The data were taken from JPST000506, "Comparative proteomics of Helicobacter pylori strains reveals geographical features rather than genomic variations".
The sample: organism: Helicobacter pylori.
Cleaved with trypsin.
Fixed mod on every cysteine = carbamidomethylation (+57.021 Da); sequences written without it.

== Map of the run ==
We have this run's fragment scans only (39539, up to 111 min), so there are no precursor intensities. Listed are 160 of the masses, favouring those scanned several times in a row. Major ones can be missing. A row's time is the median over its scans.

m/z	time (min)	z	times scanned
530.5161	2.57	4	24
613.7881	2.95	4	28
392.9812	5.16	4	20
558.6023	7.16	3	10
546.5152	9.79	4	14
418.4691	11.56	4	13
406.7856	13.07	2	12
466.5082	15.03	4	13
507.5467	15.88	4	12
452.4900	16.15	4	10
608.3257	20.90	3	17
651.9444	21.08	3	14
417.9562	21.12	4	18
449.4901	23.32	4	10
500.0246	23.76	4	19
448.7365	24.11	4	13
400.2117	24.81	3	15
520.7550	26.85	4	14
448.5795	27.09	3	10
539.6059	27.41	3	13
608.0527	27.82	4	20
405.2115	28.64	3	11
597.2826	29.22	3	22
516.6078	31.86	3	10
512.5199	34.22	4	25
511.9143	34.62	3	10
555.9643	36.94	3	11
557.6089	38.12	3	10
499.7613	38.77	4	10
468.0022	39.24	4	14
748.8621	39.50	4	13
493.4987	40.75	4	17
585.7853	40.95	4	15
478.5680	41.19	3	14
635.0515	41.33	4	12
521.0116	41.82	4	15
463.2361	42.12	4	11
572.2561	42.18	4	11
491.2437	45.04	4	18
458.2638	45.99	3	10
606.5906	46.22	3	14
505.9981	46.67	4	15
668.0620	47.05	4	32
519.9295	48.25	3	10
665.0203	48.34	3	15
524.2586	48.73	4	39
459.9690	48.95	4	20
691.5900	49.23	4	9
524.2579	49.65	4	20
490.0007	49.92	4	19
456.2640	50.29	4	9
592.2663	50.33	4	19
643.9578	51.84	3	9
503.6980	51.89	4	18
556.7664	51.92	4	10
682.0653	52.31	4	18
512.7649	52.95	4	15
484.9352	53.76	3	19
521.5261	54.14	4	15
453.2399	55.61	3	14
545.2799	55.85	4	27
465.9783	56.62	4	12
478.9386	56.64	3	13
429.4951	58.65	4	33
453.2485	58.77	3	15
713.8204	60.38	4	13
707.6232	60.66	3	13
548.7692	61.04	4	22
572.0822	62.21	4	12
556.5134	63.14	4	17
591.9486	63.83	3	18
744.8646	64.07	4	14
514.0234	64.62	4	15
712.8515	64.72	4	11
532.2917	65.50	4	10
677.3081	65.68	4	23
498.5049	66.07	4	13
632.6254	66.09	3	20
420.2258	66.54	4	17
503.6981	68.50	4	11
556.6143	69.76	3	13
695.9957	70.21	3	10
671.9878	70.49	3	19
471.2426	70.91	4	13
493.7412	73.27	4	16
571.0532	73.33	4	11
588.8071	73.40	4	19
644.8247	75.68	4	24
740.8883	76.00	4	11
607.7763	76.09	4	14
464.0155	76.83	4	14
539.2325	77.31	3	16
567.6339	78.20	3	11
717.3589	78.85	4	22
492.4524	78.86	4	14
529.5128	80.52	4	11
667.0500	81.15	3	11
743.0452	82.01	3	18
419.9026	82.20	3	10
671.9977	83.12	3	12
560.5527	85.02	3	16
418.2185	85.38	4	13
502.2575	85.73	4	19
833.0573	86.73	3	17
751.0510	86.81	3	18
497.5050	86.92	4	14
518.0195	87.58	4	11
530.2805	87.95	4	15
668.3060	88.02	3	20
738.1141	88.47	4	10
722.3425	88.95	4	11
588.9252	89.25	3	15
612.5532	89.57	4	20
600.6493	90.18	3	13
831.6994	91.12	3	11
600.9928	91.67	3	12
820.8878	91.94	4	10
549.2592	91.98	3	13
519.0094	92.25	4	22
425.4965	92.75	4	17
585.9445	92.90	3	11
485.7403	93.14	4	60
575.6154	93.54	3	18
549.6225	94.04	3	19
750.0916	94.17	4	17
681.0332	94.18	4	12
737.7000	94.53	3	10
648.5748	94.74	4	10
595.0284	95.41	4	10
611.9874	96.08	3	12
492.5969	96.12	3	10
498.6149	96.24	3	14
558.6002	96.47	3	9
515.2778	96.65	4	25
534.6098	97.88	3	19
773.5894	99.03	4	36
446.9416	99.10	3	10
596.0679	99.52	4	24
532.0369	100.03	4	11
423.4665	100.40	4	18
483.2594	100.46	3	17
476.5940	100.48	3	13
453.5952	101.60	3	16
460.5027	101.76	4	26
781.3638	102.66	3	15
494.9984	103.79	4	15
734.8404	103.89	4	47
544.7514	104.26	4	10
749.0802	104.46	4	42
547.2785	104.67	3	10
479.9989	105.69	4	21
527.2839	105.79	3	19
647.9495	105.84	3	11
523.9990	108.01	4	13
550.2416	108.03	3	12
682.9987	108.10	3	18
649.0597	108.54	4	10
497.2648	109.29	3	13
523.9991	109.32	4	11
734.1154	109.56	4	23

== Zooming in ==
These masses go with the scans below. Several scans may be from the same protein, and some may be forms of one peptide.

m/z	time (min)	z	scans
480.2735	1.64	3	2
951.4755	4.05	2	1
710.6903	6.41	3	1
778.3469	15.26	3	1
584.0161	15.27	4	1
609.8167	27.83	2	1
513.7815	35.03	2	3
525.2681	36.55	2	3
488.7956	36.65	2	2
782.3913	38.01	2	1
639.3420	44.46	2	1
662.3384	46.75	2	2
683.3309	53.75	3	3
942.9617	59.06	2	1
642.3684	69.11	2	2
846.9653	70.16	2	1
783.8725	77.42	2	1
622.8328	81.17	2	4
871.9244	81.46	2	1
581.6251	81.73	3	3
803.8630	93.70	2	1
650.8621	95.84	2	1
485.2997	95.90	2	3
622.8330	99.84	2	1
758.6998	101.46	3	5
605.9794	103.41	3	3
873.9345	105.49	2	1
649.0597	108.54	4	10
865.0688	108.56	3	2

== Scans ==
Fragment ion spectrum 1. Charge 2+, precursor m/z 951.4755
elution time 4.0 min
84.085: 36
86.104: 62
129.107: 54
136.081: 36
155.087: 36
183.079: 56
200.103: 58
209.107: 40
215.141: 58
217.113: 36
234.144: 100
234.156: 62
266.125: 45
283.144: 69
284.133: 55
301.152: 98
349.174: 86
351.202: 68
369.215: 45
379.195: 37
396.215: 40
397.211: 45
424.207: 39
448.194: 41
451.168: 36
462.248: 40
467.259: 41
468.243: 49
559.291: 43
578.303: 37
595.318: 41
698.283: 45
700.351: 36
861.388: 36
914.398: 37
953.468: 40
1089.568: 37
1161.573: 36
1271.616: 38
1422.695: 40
Fragment ions:
ion	m/z
y2	234.144
y3	349.174
y4	462.248
y8	953.468
y10	1161.573
b2	200.103
b3	301.152
y2-NH3	217.113
y11-H2O	1271.616
y12-H2O(2+)	700.351
b2-NH3	183.079
b3-H2O	283.144
b3-NH3	284.133
b4-H2O	396.215
b4-NH3	397.211
b5-H2O	467.259
b5-NH3	468.243
b6-H2O	595.318
b8-NH3	861.388
b13-H2O	1422.695
int(TL)	215.141
int(QH)	266.125
Best hit: QATLAQQHATNYLLDSK
Certainty: 0.90
Competing matches: none in contention

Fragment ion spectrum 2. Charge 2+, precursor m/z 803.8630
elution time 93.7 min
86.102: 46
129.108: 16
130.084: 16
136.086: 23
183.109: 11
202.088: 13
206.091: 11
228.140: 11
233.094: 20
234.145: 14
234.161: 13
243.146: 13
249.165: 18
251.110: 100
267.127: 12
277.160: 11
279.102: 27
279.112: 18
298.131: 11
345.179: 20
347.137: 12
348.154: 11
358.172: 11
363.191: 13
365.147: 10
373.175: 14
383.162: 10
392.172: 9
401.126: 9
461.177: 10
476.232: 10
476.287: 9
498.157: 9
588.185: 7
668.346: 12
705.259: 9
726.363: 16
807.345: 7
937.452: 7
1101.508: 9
Fragment ions:
ion	m/z
y2	234.145
y3	363.191
y4	476.287
y6	726.363
y9	1101.508
b2	279.102
b3	392.172
y1-NH3	130.084
y3-H2O	345.179
y8-NH3	937.452
a2	251.110
int(NSY-H2O)	347.137
int(NSY)	365.147
Best hit: DYINFNNSYLESK
Certainty: 0.99
Competing matches: none in contention

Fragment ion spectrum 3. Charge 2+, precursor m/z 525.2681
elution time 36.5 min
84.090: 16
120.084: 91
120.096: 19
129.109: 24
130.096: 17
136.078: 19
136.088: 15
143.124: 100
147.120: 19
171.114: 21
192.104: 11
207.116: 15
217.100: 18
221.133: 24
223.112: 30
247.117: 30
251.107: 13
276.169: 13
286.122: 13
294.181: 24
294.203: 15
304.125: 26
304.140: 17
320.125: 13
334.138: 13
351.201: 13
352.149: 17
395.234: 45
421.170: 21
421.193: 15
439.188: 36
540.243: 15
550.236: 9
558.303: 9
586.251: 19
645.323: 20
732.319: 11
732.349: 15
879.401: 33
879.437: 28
Fragment ions:
ion	m/z
y1	147.120
y2	294.181
y3	395.234
y4	558.303
y5	645.323
y6	732.349
y7	879.437
b2	171.114
y2-H2O	276.169
a2	143.124
Imm-F	120.084
Imm-Y	136.078
Best hit: AVFSSYTFK
Certainty: 0.99
Competing matches: none in contention

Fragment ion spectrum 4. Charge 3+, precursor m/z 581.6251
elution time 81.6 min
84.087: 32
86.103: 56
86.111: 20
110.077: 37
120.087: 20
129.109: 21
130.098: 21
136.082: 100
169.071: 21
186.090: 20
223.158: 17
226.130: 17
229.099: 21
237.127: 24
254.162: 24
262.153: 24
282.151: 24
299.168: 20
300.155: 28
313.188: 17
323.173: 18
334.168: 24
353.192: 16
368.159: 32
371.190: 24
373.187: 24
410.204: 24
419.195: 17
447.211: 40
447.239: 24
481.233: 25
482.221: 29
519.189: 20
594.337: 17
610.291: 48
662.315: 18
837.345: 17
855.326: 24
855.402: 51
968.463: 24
Fragment ions:
ion	m/z
y4	447.211
y5	610.291
y8	855.402
y9	968.463
b2	186.090
b3	299.168
y8-H2O	837.345
y8-H2O(2+)	419.195
b3-NH3	282.151
b4-H2O	410.204
b5-H2O	481.233
b5-NH3	482.221
b6-H2O	594.337
int(GIE)	300.155
int(GIEA)	371.190
Best hit: QGIEAIYLGSTYGQDK
Certainty: 0.90
Competing matches: none in contention

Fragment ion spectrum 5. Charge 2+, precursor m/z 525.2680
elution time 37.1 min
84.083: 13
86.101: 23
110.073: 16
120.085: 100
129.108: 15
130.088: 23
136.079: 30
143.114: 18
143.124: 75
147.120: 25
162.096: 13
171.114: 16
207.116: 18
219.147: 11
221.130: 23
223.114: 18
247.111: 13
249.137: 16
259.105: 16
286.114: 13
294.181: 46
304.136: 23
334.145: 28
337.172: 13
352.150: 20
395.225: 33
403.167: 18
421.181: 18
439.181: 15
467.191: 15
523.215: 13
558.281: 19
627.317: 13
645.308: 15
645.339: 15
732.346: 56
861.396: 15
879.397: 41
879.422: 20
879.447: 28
The same precursor as scan 3. The peaks in common include scan 3's b2, y2, y3, y6 and y7.
Fragment ions:
ion	m/z
y2	294.181
y3	395.225
y4	558.281
y5	645.339
y6	732.346
y7	879.422
b2	171.114
y1-NH3	130.088
y5-H2O	627.317
y7-H2O	861.396
a2	143.114
int(SYT)	352.150
int(SSYT)	439.181
Imm-K-NH3	84.083
Imm-Y	136.079
Best hit: AVFSSYTFK
Certainty: 0.99
Competing matches: none in contention

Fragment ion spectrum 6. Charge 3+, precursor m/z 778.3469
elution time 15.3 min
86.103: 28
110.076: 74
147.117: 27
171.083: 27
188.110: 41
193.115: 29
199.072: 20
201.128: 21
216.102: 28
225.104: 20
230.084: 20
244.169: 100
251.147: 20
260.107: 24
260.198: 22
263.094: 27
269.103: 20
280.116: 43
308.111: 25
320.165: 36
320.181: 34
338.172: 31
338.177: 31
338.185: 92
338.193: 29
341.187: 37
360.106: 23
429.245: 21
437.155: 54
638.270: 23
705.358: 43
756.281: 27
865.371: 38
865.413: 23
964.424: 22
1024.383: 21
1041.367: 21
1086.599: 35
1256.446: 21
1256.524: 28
Fragment ions:
ion	m/z
y1	147.117
y2	244.169
y4	429.245
y6	705.358
y7	865.371
y8	964.424
b2	216.102
b6	638.270
b12	1256.524
y3-NH3	341.187
b2-NH3	199.072
a2	188.110
int(IHS)	338.185
int(CFE)	437.155
Best hit: NTDGIHSSTNNDIVCFEANPK
Certainty: 0.85
Competing matches: other 0.15

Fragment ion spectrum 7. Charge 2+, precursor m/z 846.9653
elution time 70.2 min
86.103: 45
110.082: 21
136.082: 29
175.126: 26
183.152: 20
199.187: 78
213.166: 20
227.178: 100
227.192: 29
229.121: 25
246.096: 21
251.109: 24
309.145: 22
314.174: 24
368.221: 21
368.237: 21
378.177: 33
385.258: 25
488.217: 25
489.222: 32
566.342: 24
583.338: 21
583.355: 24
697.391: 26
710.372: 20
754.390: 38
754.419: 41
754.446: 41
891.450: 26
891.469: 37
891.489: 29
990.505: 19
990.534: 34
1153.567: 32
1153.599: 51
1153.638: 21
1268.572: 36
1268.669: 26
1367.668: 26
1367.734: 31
Fragment ions:
ion	m/z
y1	175.126
y3	385.258
y5	583.355
y6	697.391
y7	754.419
y8	891.489
y9	990.534
y10	1153.599
y11	1268.669
y12	1367.734
b2	227.178
y3-NH3	368.237
y5-NH3	566.342
a2	199.187
int(VVD)	314.174
Best hit: LLVVDYVHGNPTPIR
Certainty: 0.99
Competing matches: none in contention

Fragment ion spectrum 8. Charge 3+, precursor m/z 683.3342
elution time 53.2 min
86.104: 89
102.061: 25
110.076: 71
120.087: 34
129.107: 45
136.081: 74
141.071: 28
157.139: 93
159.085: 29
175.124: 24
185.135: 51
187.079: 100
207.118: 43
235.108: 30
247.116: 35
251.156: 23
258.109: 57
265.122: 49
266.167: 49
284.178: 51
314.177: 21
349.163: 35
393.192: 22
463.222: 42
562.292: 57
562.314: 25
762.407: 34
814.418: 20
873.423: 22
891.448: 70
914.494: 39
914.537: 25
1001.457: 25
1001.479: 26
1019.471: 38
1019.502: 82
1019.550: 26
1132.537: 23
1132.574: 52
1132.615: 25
Fragment ions:
ion	m/z
y1	175.124
y4	463.222
y5	562.292
y7	762.407
y8	891.448
y9	1019.502
y10	1132.615
y14(2+)	814.418
b3	258.109
y8-H2O	873.423
y9-H2O	1001.479
int(PNH)	349.163
Best hit: GEAYFPNHLQESIVSSNR
Certainty: 0.99
Competing matches: none in contention

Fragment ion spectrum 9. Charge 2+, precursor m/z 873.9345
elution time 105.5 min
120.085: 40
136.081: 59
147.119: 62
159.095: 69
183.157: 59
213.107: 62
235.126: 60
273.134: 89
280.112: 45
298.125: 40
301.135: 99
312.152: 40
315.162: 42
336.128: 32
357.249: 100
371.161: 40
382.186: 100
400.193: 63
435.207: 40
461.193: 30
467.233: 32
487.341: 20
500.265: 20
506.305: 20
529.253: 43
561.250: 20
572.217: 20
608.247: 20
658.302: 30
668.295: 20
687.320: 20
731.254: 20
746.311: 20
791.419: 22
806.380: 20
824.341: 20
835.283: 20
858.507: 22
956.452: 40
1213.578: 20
Fragment ions:
ion	m/z
y3	357.249
y7	791.419
b2	301.135
b3	400.193
b4	529.253
b7	956.452
b3-H2O	382.186
b11-NH3(2+)	687.320
a2	273.134
int(DVP)	312.152
Best hit: HYVEWQIGYDVPIK
Certainty: 0.90
Competing matches: none in contention

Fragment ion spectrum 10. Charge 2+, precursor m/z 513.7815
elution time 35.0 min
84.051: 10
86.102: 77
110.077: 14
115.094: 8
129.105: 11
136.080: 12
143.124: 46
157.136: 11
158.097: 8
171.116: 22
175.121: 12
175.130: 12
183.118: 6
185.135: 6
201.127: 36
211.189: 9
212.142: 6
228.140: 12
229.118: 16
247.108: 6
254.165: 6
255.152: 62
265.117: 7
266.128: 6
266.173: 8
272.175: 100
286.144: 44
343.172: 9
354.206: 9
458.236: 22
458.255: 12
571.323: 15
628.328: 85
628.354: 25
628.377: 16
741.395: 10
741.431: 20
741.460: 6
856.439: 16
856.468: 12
Fragment ions:
ion	m/z
y1	175.121
y2	272.175
y4	458.236
y5	571.323
y6	628.354
y7	741.431
y8	856.439
b2	171.116
b3	286.144
y1-NH3	158.097
y2-H2O	254.165
y2-NH3	255.152
a2	143.124
int(LD-CO)	201.127
int(GIG)	228.140
int(LD)	229.118
Best hit: GLDLGIGEPR
Certainty: 0.99
Competing matches: none in contention

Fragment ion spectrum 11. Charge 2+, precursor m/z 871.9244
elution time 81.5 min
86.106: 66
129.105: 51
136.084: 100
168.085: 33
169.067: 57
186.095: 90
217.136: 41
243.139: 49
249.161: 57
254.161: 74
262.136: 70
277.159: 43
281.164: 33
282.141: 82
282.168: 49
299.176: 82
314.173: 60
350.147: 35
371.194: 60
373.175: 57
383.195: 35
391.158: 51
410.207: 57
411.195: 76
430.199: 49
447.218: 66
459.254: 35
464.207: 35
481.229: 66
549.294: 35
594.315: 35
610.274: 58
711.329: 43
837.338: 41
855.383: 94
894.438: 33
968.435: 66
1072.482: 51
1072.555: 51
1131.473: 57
The same neutral mass as scan 4, in a different charge state and at about the same time. Shared peaks include scan 4's b3, y4 and y8.
Fragment ions:
ion	m/z
y2	262.136
y4	447.218
y5	610.274
y6	711.329
y8	855.383
y9	968.435
b3	299.176
y1-H2O	129.105
y3-NH3	373.175
y4-NH3	430.199
b2-NH3	169.067
b3-H2O	281.164
b3-NH3	282.141
b4-H2O	410.207
b4-NH3	411.195
b5-H2O	481.229
b6-H2O	594.315
int(IEA)	314.173
int(GIEA)	371.194
Best hit: QGIEAIYLGSTYGQDK
Certainty: 0.90
Competing matches: none in contention

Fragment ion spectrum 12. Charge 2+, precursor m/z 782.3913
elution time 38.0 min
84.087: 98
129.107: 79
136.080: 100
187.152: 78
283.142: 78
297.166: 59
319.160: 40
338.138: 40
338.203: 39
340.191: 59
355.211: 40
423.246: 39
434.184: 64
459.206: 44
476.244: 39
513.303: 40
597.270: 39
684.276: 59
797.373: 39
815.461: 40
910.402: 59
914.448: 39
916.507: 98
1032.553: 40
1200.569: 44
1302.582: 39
Fragment ions:
ion	m/z
y3	319.160
y4	434.184
y5	597.270
y6	684.276
y7	797.373
b3-H2O	297.166
int(PEI)	340.191
Best hit: KGEPEILLSYDGDK
Certainty: 0.90
Competing matches: none in contention

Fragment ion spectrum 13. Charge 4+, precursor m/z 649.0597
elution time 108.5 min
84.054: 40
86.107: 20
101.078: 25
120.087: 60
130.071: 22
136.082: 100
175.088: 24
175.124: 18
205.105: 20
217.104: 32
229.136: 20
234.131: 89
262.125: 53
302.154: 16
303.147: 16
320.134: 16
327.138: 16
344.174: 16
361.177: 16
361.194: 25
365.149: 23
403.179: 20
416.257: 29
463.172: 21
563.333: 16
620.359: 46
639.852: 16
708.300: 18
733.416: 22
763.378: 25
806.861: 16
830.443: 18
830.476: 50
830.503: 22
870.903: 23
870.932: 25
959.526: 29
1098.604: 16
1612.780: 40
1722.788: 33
Fragment ions:
ion	m/z
y1	175.124
y4	416.257
y5	563.333
y6	620.359
y7	733.416
y8	830.476
y9	959.526
y11(2+)	639.852
y13(2+)	763.378
y14	1612.780
y15(2+)	870.932
b2	262.125
b3	361.194
y2-NH3	229.136
y6-NH3(2+)	302.154
y10-NH3	1098.604
y15-H2O	1722.788
b3-NH3	344.174
b6-NH3	708.300
a2	234.131
int(SNY)	365.149
Best hit: NFVSNYQQSSCYREPLGFGIAR
Certainty: 0.99
Competing matches: none in contention

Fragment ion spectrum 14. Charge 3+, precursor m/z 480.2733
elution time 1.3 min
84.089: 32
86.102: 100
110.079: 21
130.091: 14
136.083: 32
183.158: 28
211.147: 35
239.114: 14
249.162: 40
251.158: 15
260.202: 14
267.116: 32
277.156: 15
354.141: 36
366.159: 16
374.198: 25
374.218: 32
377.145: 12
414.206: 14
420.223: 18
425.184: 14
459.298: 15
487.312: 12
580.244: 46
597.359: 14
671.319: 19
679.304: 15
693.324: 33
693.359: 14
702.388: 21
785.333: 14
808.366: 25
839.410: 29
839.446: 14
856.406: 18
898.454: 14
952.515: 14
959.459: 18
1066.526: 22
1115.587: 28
Fragment ions:
ion	m/z
y2	260.202
y6	702.388
y7	839.446
y7(2+)	420.223
y8	952.515
y9	1115.587
b2	211.147
b4	487.312
y1-NH3	130.091
a2	183.158
a4	459.298
Best hit: IPLYIHEQNAIK
Certainty: 0.95
Competing matches: none in contention

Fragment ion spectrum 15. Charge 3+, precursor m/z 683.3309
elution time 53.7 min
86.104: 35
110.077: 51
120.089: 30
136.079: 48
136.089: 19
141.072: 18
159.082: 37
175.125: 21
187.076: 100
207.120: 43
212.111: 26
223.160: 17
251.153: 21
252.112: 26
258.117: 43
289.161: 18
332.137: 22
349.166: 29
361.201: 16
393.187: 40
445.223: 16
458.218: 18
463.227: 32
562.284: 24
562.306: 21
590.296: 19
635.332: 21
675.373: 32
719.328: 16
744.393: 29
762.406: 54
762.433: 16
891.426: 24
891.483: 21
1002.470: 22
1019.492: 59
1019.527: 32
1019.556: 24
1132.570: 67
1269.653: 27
Same precursor as scan 8. The peaks in common include that scan's b3, y1, y4, y5 and y7.
Fragment ions:
ion	m/z
y1	175.125
y2	289.161
y4	463.227
y5	562.284
y6	675.373
y7	762.406
y8	891.426
y9	1019.527
y10	1132.570
y11	1269.653
y11(2+)	635.332
b2	187.076
b3	258.117
y4-H2O	445.223
y7-H2O	744.393
y9-NH3	1002.470
a2	159.082
int(HL)	251.153
int(NH)	252.112
int(PNH)	349.166
int(LQES)	458.218
int(PNHLQ)	590.296
Best hit: GEAYFPNHLQESIVSSNR
Certainty: 0.99
Competing matches: none in contention

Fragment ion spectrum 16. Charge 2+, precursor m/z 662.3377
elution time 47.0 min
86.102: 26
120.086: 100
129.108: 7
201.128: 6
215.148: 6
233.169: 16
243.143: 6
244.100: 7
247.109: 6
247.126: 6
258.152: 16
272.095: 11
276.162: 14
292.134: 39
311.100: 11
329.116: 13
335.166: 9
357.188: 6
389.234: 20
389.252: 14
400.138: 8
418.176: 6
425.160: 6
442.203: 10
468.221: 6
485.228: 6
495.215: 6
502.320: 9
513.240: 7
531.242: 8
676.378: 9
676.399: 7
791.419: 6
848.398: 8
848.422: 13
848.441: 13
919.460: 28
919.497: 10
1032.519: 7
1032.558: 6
Fragment ions:
ion	m/z
y2	276.162
y3	389.234
y4	502.320
y6	676.378
y7	791.419
y8	848.441
y9	919.460
y10	1032.558
b3	292.134
y2-H2O	258.152
Best hit: SGFIAGDSSLLEK
Certainty: 0.50
Competing matches: SGFIAGDSSILEK 0.50
I/L variants: identical fragment masses.

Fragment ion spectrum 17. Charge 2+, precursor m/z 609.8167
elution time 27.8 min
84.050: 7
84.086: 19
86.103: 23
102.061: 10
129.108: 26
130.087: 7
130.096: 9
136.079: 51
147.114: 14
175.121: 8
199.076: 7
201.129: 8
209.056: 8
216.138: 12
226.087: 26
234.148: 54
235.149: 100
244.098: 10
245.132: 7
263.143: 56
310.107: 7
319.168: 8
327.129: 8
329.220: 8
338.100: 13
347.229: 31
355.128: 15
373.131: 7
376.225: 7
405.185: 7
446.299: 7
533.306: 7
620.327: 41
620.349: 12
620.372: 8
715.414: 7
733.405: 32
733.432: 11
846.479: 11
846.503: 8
Fragment ions:
ion	m/z
y1	175.121
y3	319.168
y5	533.306
y6	620.327
y7	733.432
y8	846.503
b2	244.098
b3	373.131
y2-NH3	245.132
y7-H2O	715.414
b2-H2O	226.087
b3-H2O	355.128
Best hit: ENELISTLGSR
Certainty: 0.99
Competing matches: none in contention

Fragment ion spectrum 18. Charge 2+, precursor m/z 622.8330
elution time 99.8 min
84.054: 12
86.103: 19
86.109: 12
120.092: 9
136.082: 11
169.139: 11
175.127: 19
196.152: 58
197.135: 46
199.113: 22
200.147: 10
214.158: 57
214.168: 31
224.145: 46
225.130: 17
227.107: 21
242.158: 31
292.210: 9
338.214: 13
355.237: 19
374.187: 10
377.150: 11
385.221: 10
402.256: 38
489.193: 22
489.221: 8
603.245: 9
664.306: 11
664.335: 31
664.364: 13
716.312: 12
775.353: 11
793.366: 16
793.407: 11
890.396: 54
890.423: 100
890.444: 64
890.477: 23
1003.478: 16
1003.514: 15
Fragment ions:
ion	m/z
y1	175.127
y3	402.256
y5	664.335
y6	793.366
y7	890.444
y8	1003.514
b2	242.158
b3	355.237
y3-NH3	385.221
y6-H2O	775.353
b2-H2O	224.145
b2-NH3	225.130
b3-NH3	338.214
a2	214.158
int(FDN)	377.150
int(PEFDN)	603.245
Best hit: QLIPEFDNIR
Certainty: 0.99
Competing matches: none in contention

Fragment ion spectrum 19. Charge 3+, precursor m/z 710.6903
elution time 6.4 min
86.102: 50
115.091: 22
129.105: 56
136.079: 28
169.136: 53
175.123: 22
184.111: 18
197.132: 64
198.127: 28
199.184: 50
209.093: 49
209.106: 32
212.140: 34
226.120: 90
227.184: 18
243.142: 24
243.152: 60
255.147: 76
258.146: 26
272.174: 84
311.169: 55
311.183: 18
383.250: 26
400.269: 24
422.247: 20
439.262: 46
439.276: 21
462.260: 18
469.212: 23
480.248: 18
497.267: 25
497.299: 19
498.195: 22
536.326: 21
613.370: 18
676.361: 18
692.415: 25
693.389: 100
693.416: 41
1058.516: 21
Fragment ions:
ion	m/z
y4	462.260
y6	676.361
y10	1058.516
b2	227.184
y1-H2O	129.105
y2-H2O	258.146
a2	199.184
Imm-Y	136.079
Best hit: IIYPQNETISSHADVSVEK
Certainty: 0.60
Competing matches: other 0.40

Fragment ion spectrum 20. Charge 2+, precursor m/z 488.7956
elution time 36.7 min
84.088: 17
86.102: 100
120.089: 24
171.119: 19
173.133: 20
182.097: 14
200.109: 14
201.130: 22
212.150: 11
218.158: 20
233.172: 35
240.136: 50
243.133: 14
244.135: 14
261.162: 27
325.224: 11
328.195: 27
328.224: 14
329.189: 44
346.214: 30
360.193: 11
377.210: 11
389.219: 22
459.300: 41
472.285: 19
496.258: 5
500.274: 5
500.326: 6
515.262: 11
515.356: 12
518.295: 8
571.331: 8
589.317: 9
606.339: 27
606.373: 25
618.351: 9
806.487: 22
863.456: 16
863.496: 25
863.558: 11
Fragment ions:
ion	m/z
y2	218.158
y3	346.214
y4	459.300
y5	606.373
y7	806.487
y8	863.496
b2	171.119
b5	518.295
y2-NH3	201.130
y3-NH3	329.189
y5-NH3	589.317
b3-H2O	240.136
b5-H2O	500.274
int(FLQ)	389.219
Best hit: IGSLFLQAK
Certainty: 0.99
Competing matches: none in contention

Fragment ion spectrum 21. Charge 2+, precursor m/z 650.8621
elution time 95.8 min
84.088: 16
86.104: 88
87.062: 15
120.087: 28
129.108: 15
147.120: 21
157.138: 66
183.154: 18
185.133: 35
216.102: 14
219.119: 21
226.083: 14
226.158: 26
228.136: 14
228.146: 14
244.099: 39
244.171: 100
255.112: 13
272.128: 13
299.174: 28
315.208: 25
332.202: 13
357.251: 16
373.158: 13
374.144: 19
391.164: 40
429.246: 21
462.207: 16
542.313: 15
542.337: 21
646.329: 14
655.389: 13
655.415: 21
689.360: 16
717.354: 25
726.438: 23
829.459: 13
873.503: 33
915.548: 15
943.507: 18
Fragment ions:
ion	m/z
y2	244.171
y3	315.208
y4	429.246
y5	542.337
y6	655.415
y7	726.438
y8	873.503
b2	185.133
b3	299.174
b6	646.329
y2-H2O	226.158
a2	157.138
int(FAL)	332.202
int(NEF-H2O)	373.158
int(NEF)	391.164
int(NEFA)	462.207
Best hit: AINEFALLNAPK
Certainty: 0.99
Competing matches: none in contention

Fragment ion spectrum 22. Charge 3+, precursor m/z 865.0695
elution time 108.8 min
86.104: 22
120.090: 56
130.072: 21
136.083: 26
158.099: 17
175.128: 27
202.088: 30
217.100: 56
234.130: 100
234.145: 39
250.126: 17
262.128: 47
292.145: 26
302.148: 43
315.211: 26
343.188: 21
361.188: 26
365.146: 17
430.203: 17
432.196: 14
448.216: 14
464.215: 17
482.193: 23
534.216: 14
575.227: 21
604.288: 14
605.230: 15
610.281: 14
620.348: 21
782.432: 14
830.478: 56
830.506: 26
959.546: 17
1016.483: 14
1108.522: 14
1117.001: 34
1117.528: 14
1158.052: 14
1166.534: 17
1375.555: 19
The same neutral mass as scan 13, at another charge and at about the same time. The peaks in common include scan 13's b2, b3, y6, y8 and y9.
Fragment ions:
ion	m/z
y6	620.348
y8	830.478
y9	959.546
y17(2+)	1016.483
y19(2+)	1117.001
y20(2+)	1166.534
b2	262.128
b3	361.188
b4	448.216
y1-NH3	158.099
y19-NH3(2+)	1108.522
y20-NH3(2+)	1158.052
b3-H2O	343.188
b4-H2O	430.203
a2	234.130
int(SNY)	365.146
int(VSNY)	464.215
Best hit: NFVSNYQQSSCYREPLGFGIAR
Certainty: 0.90
Competing matches: none in contention

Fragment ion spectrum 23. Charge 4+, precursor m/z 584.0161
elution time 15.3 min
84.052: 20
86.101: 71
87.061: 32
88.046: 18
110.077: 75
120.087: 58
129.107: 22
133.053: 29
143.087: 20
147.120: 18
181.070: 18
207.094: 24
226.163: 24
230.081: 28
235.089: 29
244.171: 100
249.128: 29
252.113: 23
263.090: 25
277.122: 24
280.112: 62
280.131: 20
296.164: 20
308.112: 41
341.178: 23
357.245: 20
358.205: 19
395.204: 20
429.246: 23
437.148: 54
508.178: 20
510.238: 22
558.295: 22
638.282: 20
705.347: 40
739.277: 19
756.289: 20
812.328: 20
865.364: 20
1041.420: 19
The same neutral mass as scan 6, at another charge and at about the same time. Shared peaks include scan 6's b6, y2, y4, y6 and y7.
Fragment ions:
ion	m/z
y2	244.171
y3	358.205
y4	429.246
y5	558.295
y6	705.347
y7	865.364
b6	638.282
b8	812.328
y3-NH3	341.178
int(GIHS)	395.204
int(CFE)	437.148
int(CFEA)	508.178
Best hit: NTDGIHSSTNNDIVCFEANPK
Certainty: 0.85
Competing matches: other 0.15

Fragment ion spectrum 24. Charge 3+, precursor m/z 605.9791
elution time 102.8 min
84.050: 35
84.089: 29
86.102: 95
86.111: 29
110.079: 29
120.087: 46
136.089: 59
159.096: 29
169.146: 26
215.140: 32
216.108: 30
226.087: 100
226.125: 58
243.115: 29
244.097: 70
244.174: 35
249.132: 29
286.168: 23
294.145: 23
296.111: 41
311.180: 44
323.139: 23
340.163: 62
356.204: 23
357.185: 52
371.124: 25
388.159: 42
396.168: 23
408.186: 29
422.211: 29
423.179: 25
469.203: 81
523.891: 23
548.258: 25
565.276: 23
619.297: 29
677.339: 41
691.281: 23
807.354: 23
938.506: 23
Fragment ions:
ion	m/z
y2	244.174
y8	938.506
b2	244.097
b3	357.185
b2-H2O	226.087
b3-NH3	340.163
int(NLC)	388.159
int(PQNE)	469.203
Best hit: ENLCYVVPQNELLPK
Certainty: 0.90
Competing matches: none in contention

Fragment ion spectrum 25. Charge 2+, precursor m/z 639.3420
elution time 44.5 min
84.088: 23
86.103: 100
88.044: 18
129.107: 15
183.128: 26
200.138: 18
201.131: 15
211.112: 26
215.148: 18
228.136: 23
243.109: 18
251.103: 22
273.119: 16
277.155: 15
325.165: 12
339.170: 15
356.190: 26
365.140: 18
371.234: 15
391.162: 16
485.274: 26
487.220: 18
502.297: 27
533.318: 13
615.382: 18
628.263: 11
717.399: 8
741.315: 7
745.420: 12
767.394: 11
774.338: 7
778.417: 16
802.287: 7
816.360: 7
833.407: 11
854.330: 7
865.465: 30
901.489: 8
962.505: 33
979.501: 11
Fragment ions:
ion	m/z
y4	502.297
y5	615.382
y6	778.417
y7	865.465
y8	979.501
b2	228.136
y3-NH3	371.234
y4-NH3	485.274
y8-NH3	962.505
b2-NH3	211.112
a2	200.138
int(ANS)	273.119
int(LNQ)	356.190
int(NSY)	365.140
Best hit: INANSYLNQLK
Certainty: 0.99
Competing matches: none in contention

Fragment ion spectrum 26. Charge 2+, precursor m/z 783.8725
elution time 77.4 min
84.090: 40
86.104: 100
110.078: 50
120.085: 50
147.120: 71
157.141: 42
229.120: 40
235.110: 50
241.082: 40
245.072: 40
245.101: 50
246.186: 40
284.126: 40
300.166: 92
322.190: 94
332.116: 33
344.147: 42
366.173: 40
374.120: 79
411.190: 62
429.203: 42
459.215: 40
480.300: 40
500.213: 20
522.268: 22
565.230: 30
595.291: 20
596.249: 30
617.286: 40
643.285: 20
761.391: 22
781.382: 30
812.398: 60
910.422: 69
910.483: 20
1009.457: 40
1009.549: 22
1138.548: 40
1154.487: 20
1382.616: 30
Fragment ions:
ion	m/z
y2	246.186
y4	480.300
y5	595.291
y7	781.382
y8	910.422
y9	1009.549
y10	1138.548
y12	1382.616
b3	300.166
b4	429.203
b4-H2O	411.190
int(DEE)	374.120
Best hit: LADEEVESVN(+0.98)SFVK
Certainty: 0.98
Competing matches: none in contention

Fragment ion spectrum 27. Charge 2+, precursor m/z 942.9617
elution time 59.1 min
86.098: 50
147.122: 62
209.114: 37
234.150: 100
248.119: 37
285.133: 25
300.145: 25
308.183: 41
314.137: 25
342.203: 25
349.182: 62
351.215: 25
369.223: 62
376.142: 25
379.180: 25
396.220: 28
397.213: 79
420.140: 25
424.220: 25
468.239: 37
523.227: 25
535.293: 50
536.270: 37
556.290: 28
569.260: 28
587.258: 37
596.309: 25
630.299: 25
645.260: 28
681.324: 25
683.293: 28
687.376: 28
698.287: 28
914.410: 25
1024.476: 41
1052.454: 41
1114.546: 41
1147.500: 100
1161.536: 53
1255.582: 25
Fragment ions:
ion	m/z
y2	234.150
y3	349.182
b4	397.213
b5	468.239
b6	596.309
a4	369.223
int(LLD)	342.203
Imm-L/I	86.098
Best hit: (-17.03)-QATLAQQHATNYLLDSK
Certainty: 0.90
Competing matches: none in contention

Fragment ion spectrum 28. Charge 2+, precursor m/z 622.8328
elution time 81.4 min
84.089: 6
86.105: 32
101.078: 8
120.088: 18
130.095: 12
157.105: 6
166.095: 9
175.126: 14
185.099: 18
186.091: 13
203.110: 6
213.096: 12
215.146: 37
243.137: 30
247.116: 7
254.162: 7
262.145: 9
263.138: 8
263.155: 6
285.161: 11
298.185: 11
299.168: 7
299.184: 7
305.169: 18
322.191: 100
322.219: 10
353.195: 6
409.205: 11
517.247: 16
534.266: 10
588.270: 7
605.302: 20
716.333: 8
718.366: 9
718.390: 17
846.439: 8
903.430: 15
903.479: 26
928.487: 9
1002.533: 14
Fragment ions:
ion	m/z
y2	322.191
y4	534.266
y5	605.302
y6	718.390
y7	846.439
y8	903.479
y9	1002.533
b2	243.137
y1-H2O	157.105
y2-NH3	305.169
y4-NH3	517.247
y5-NH3	588.270
a2	215.146
int(GQ)	186.091
int(VGQ)	285.161
int(GQL)	299.168
Best hit: LEVGQLAPDFR
Certainty: 0.99
Competing matches: none in contention

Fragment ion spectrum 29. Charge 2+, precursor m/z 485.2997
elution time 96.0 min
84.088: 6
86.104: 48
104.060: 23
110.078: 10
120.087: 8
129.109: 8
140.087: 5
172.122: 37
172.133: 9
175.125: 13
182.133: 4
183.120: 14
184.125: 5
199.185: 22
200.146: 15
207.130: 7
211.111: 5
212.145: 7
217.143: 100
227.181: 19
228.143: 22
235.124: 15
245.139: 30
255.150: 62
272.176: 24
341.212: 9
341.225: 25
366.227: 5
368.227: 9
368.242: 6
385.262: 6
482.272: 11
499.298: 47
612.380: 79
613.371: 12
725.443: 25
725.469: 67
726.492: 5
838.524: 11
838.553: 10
Fragment ions:
ion	m/z
y1	175.125
y2	272.176
y3	385.262
y4	499.298
y5	612.380
y6	725.469
y7	838.553
b2	245.139
y2-NH3	255.150
y3-NH3	368.227
y4-NH3	482.272
a2	217.143
int(LI-CO)	199.185
int(LI)	227.181
int(IIN)	341.225
Best hit: MLIINLPR
Certainty: 0.65
Competing matches: MLLINLPR 0.35
I/L variants: identical fragment masses.

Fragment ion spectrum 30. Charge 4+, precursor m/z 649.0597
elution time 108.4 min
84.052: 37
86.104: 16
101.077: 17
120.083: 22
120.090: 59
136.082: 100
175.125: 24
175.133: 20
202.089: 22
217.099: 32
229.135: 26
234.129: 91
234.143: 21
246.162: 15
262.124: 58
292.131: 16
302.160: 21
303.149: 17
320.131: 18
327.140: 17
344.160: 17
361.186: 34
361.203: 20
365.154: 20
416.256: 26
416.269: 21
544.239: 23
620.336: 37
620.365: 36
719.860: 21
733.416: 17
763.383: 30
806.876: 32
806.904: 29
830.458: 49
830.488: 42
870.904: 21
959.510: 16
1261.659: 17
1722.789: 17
Same precursor as scan 13 and at about the same time. The peaks in common include scan 13's b3, y1, y4, y6, y7, y8, y9 and y13(2+).
Fragment ions:
ion	m/z
y1	175.125
y2	246.162
y4	416.256
y6	620.365
y7	733.416
y8	830.488
y9	959.510
y12(2+)	719.860
y13(2+)	763.383
y14(2+)	806.904
y15(2+)	870.904
b2	262.124
b3	361.186
y2-NH3	229.135
y6-NH3(2+)	302.160
y11-NH3	1261.659
y15-H2O	1722.789
b3-NH3	344.160
b5-H2O	544.239
a2	234.129
int(YQ)	292.131
Imm-F	120.083
Best hit: NFVSNYQQSSCYREPLGFGIAR
Certainty: 0.99
Competing matches: none in contention

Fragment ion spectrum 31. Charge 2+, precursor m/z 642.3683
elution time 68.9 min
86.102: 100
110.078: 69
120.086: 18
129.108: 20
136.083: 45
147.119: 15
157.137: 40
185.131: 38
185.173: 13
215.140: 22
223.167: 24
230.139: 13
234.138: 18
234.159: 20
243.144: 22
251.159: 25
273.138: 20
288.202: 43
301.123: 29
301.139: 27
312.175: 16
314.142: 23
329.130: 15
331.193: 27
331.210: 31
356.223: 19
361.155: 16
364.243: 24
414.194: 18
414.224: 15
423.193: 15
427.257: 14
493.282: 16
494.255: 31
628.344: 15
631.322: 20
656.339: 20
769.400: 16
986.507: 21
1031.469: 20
Fragment ions:
ion	m/z
y2	234.138
y3	331.193
y4	494.255
y5	631.322
y8	986.507
b2	185.131
b4	427.257
a2	157.137
Best hit: ALLEIIHYPSK
Certainty: 0.99
Competing matches: none in contention

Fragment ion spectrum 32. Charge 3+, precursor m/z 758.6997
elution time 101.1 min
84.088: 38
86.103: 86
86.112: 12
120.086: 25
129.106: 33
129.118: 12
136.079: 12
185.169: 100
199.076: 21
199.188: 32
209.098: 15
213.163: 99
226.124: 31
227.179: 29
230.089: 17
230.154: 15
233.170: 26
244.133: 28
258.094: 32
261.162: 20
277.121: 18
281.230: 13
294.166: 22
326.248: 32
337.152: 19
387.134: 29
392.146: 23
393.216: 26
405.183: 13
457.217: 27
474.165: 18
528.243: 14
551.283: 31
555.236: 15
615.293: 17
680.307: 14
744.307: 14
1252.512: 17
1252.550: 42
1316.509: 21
Fragment ions:
ion	m/z
y3	457.217
y4	528.243
y5	615.293
y6	744.307
y11	1316.509
b2	213.163
b3	326.248
y1-H2O	129.106
y2-CH4SO	230.154
y2-NH3	277.121
y3-CH4SO	393.216
y5-CH4SO	551.283
y11-CH4SO	1252.550
a2	185.169
int(PCE)	387.134
int(FED)	392.146
int(PCES)	474.165
Imm-Y	136.079
Best hit: LVILFEDKPCESVESAYM(+15.99)K
Certainty: 0.90
Competing matches: none in contention

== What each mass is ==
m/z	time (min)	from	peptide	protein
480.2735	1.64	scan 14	IPLYIHEQNAIK	murG
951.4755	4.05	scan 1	QATLAQQHATNYLLDSK	Uncharacterized protein (A0A7K1NYW7)
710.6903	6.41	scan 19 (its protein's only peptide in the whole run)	IIYPQNETISSHADVSVEK (uncertain)	Nucleoside permease (A0AAE7P5R4), if the peptide is right (rests on one peptide)
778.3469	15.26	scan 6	NTDGIHSSTNNDIVCFEANPK	Uncharacterized protein (A0A7K1NYW7)
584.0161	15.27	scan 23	NTDGIHSSTNNDIVCFEANPK	Uncharacterized protein (A0A7K1NYW7)
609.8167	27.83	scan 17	ENELISTLGSR	Succinyldiaminopimelate transaminase (A0AAE7PJJ4)
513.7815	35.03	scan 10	GLDLGIGEPR	Succinyldiaminopimelate transaminase (A0AAE7PJJ4)
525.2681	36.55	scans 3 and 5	AVFSSYTFK	a variant or close relative of murG
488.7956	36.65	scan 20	IGSLFLQAK	murG
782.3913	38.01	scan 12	KGEPEILLSYDGDK	dnaG
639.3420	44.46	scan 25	INANSYLNQLK	Outer membrane protein HefD (A0A2A6XFN1)
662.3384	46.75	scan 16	SGFIAGDSSLLEK (I or L uncertain)	Succinyldiaminopimelate transaminase (A0AAE7PJJ4)
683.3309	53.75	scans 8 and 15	GEAYFPNHLQESIVSSNR	pgbB
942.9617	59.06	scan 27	(-17.03)-QATLAQQHATNYLLDSK	Uncharacterized protein (A0A7K1NYW7)
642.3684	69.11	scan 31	ALLEIIHYPSK	def
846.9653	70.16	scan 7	LLVVDYVHGNPTPIR	pgbB
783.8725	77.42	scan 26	LADEEVESVN(+0.98)SFVK	CopG family transcriptional regulator (A0A0B2EU71)
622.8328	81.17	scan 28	LEVGQLAPDFR	bcp
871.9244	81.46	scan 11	QGIEAIYLGSTYGQDK	murG
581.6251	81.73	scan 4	QGIEAIYLGSTYGQDK	murG
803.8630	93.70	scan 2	DYINFNNSYLESK	Outer membrane protein HefD (A0A2A6XFN1)
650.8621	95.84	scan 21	AINEFALLNAPK	murG
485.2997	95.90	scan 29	MLIINLPR (I or L uncertain)	def
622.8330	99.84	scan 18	QLIPEFDNIR	dapD
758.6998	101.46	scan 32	LVILFEDKPCESVESAYM(+15.99)K	a variant or close relative of dapD
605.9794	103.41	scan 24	ENLCYVVPQNELLPK	murG
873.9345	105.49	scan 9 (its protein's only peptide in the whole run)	HYVEWQIGYDVPIK	R.Pab1 family restriction endonuclease (A0A7K1P137) (rests on one peptide)
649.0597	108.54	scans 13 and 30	NFVSNYQQSSCYREPLGFGIAR	a variant or close relative of dapD
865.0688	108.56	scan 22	NFVSNYQQSSCYREPLGFGIAR	a variant or close relative of dapD

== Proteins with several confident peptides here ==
- Scans 1, 6, 23 and 27: 2 peptides of Uncharacterized protein (F7218_01400, A0A7K1NYW7). These scans cover residues 19-39 and 86-102 of its 135 residues.
- Scans 2 and 25: 2 peptides of Outer membrane protein HefD (BB413_06290, A0A2A6XFN1). These scans cover residues 180-192 and 343-353 of its 433 residues.
- Scans 3, 4, 5, 11, 14, 20, 21 and 24: 6 peptides of UDP-N-acetylglucosamine--N-acetylmuramyl-(pentapeptide) pyrophosphoryl-undecaprenol N-acetylglucosamine transferase (murG, O25770) or of its close relatives.
- Scans 7, 8 and 15: 2 peptides of Plasminogen-binding protein PgbB (pgbB, O25534). These scans cover residues 33-50 and 219-233 of its 542 residues.
- Scans 10, 16 and 17: 3 peptides of Succinyldiaminopimelate transaminase (HG562_03775, A0AAE7PJJ4). These scans cover residues 24-33, 81-91 and 239-251 of its 375 residues.
- Scans 13, 18, 22, 30 and 32: 3 peptides of 2,3,4,5-tetrahydropyridine-2,6-dicarboxylate N-succinyltransferase (dapD, O25343) or of its close relatives.
- Scans 29 and 31: 2 peptides of Peptide deformylase (def, A0A0L0PUS8). These scans cover residues 2-12 and 58-65 of its 175 residues.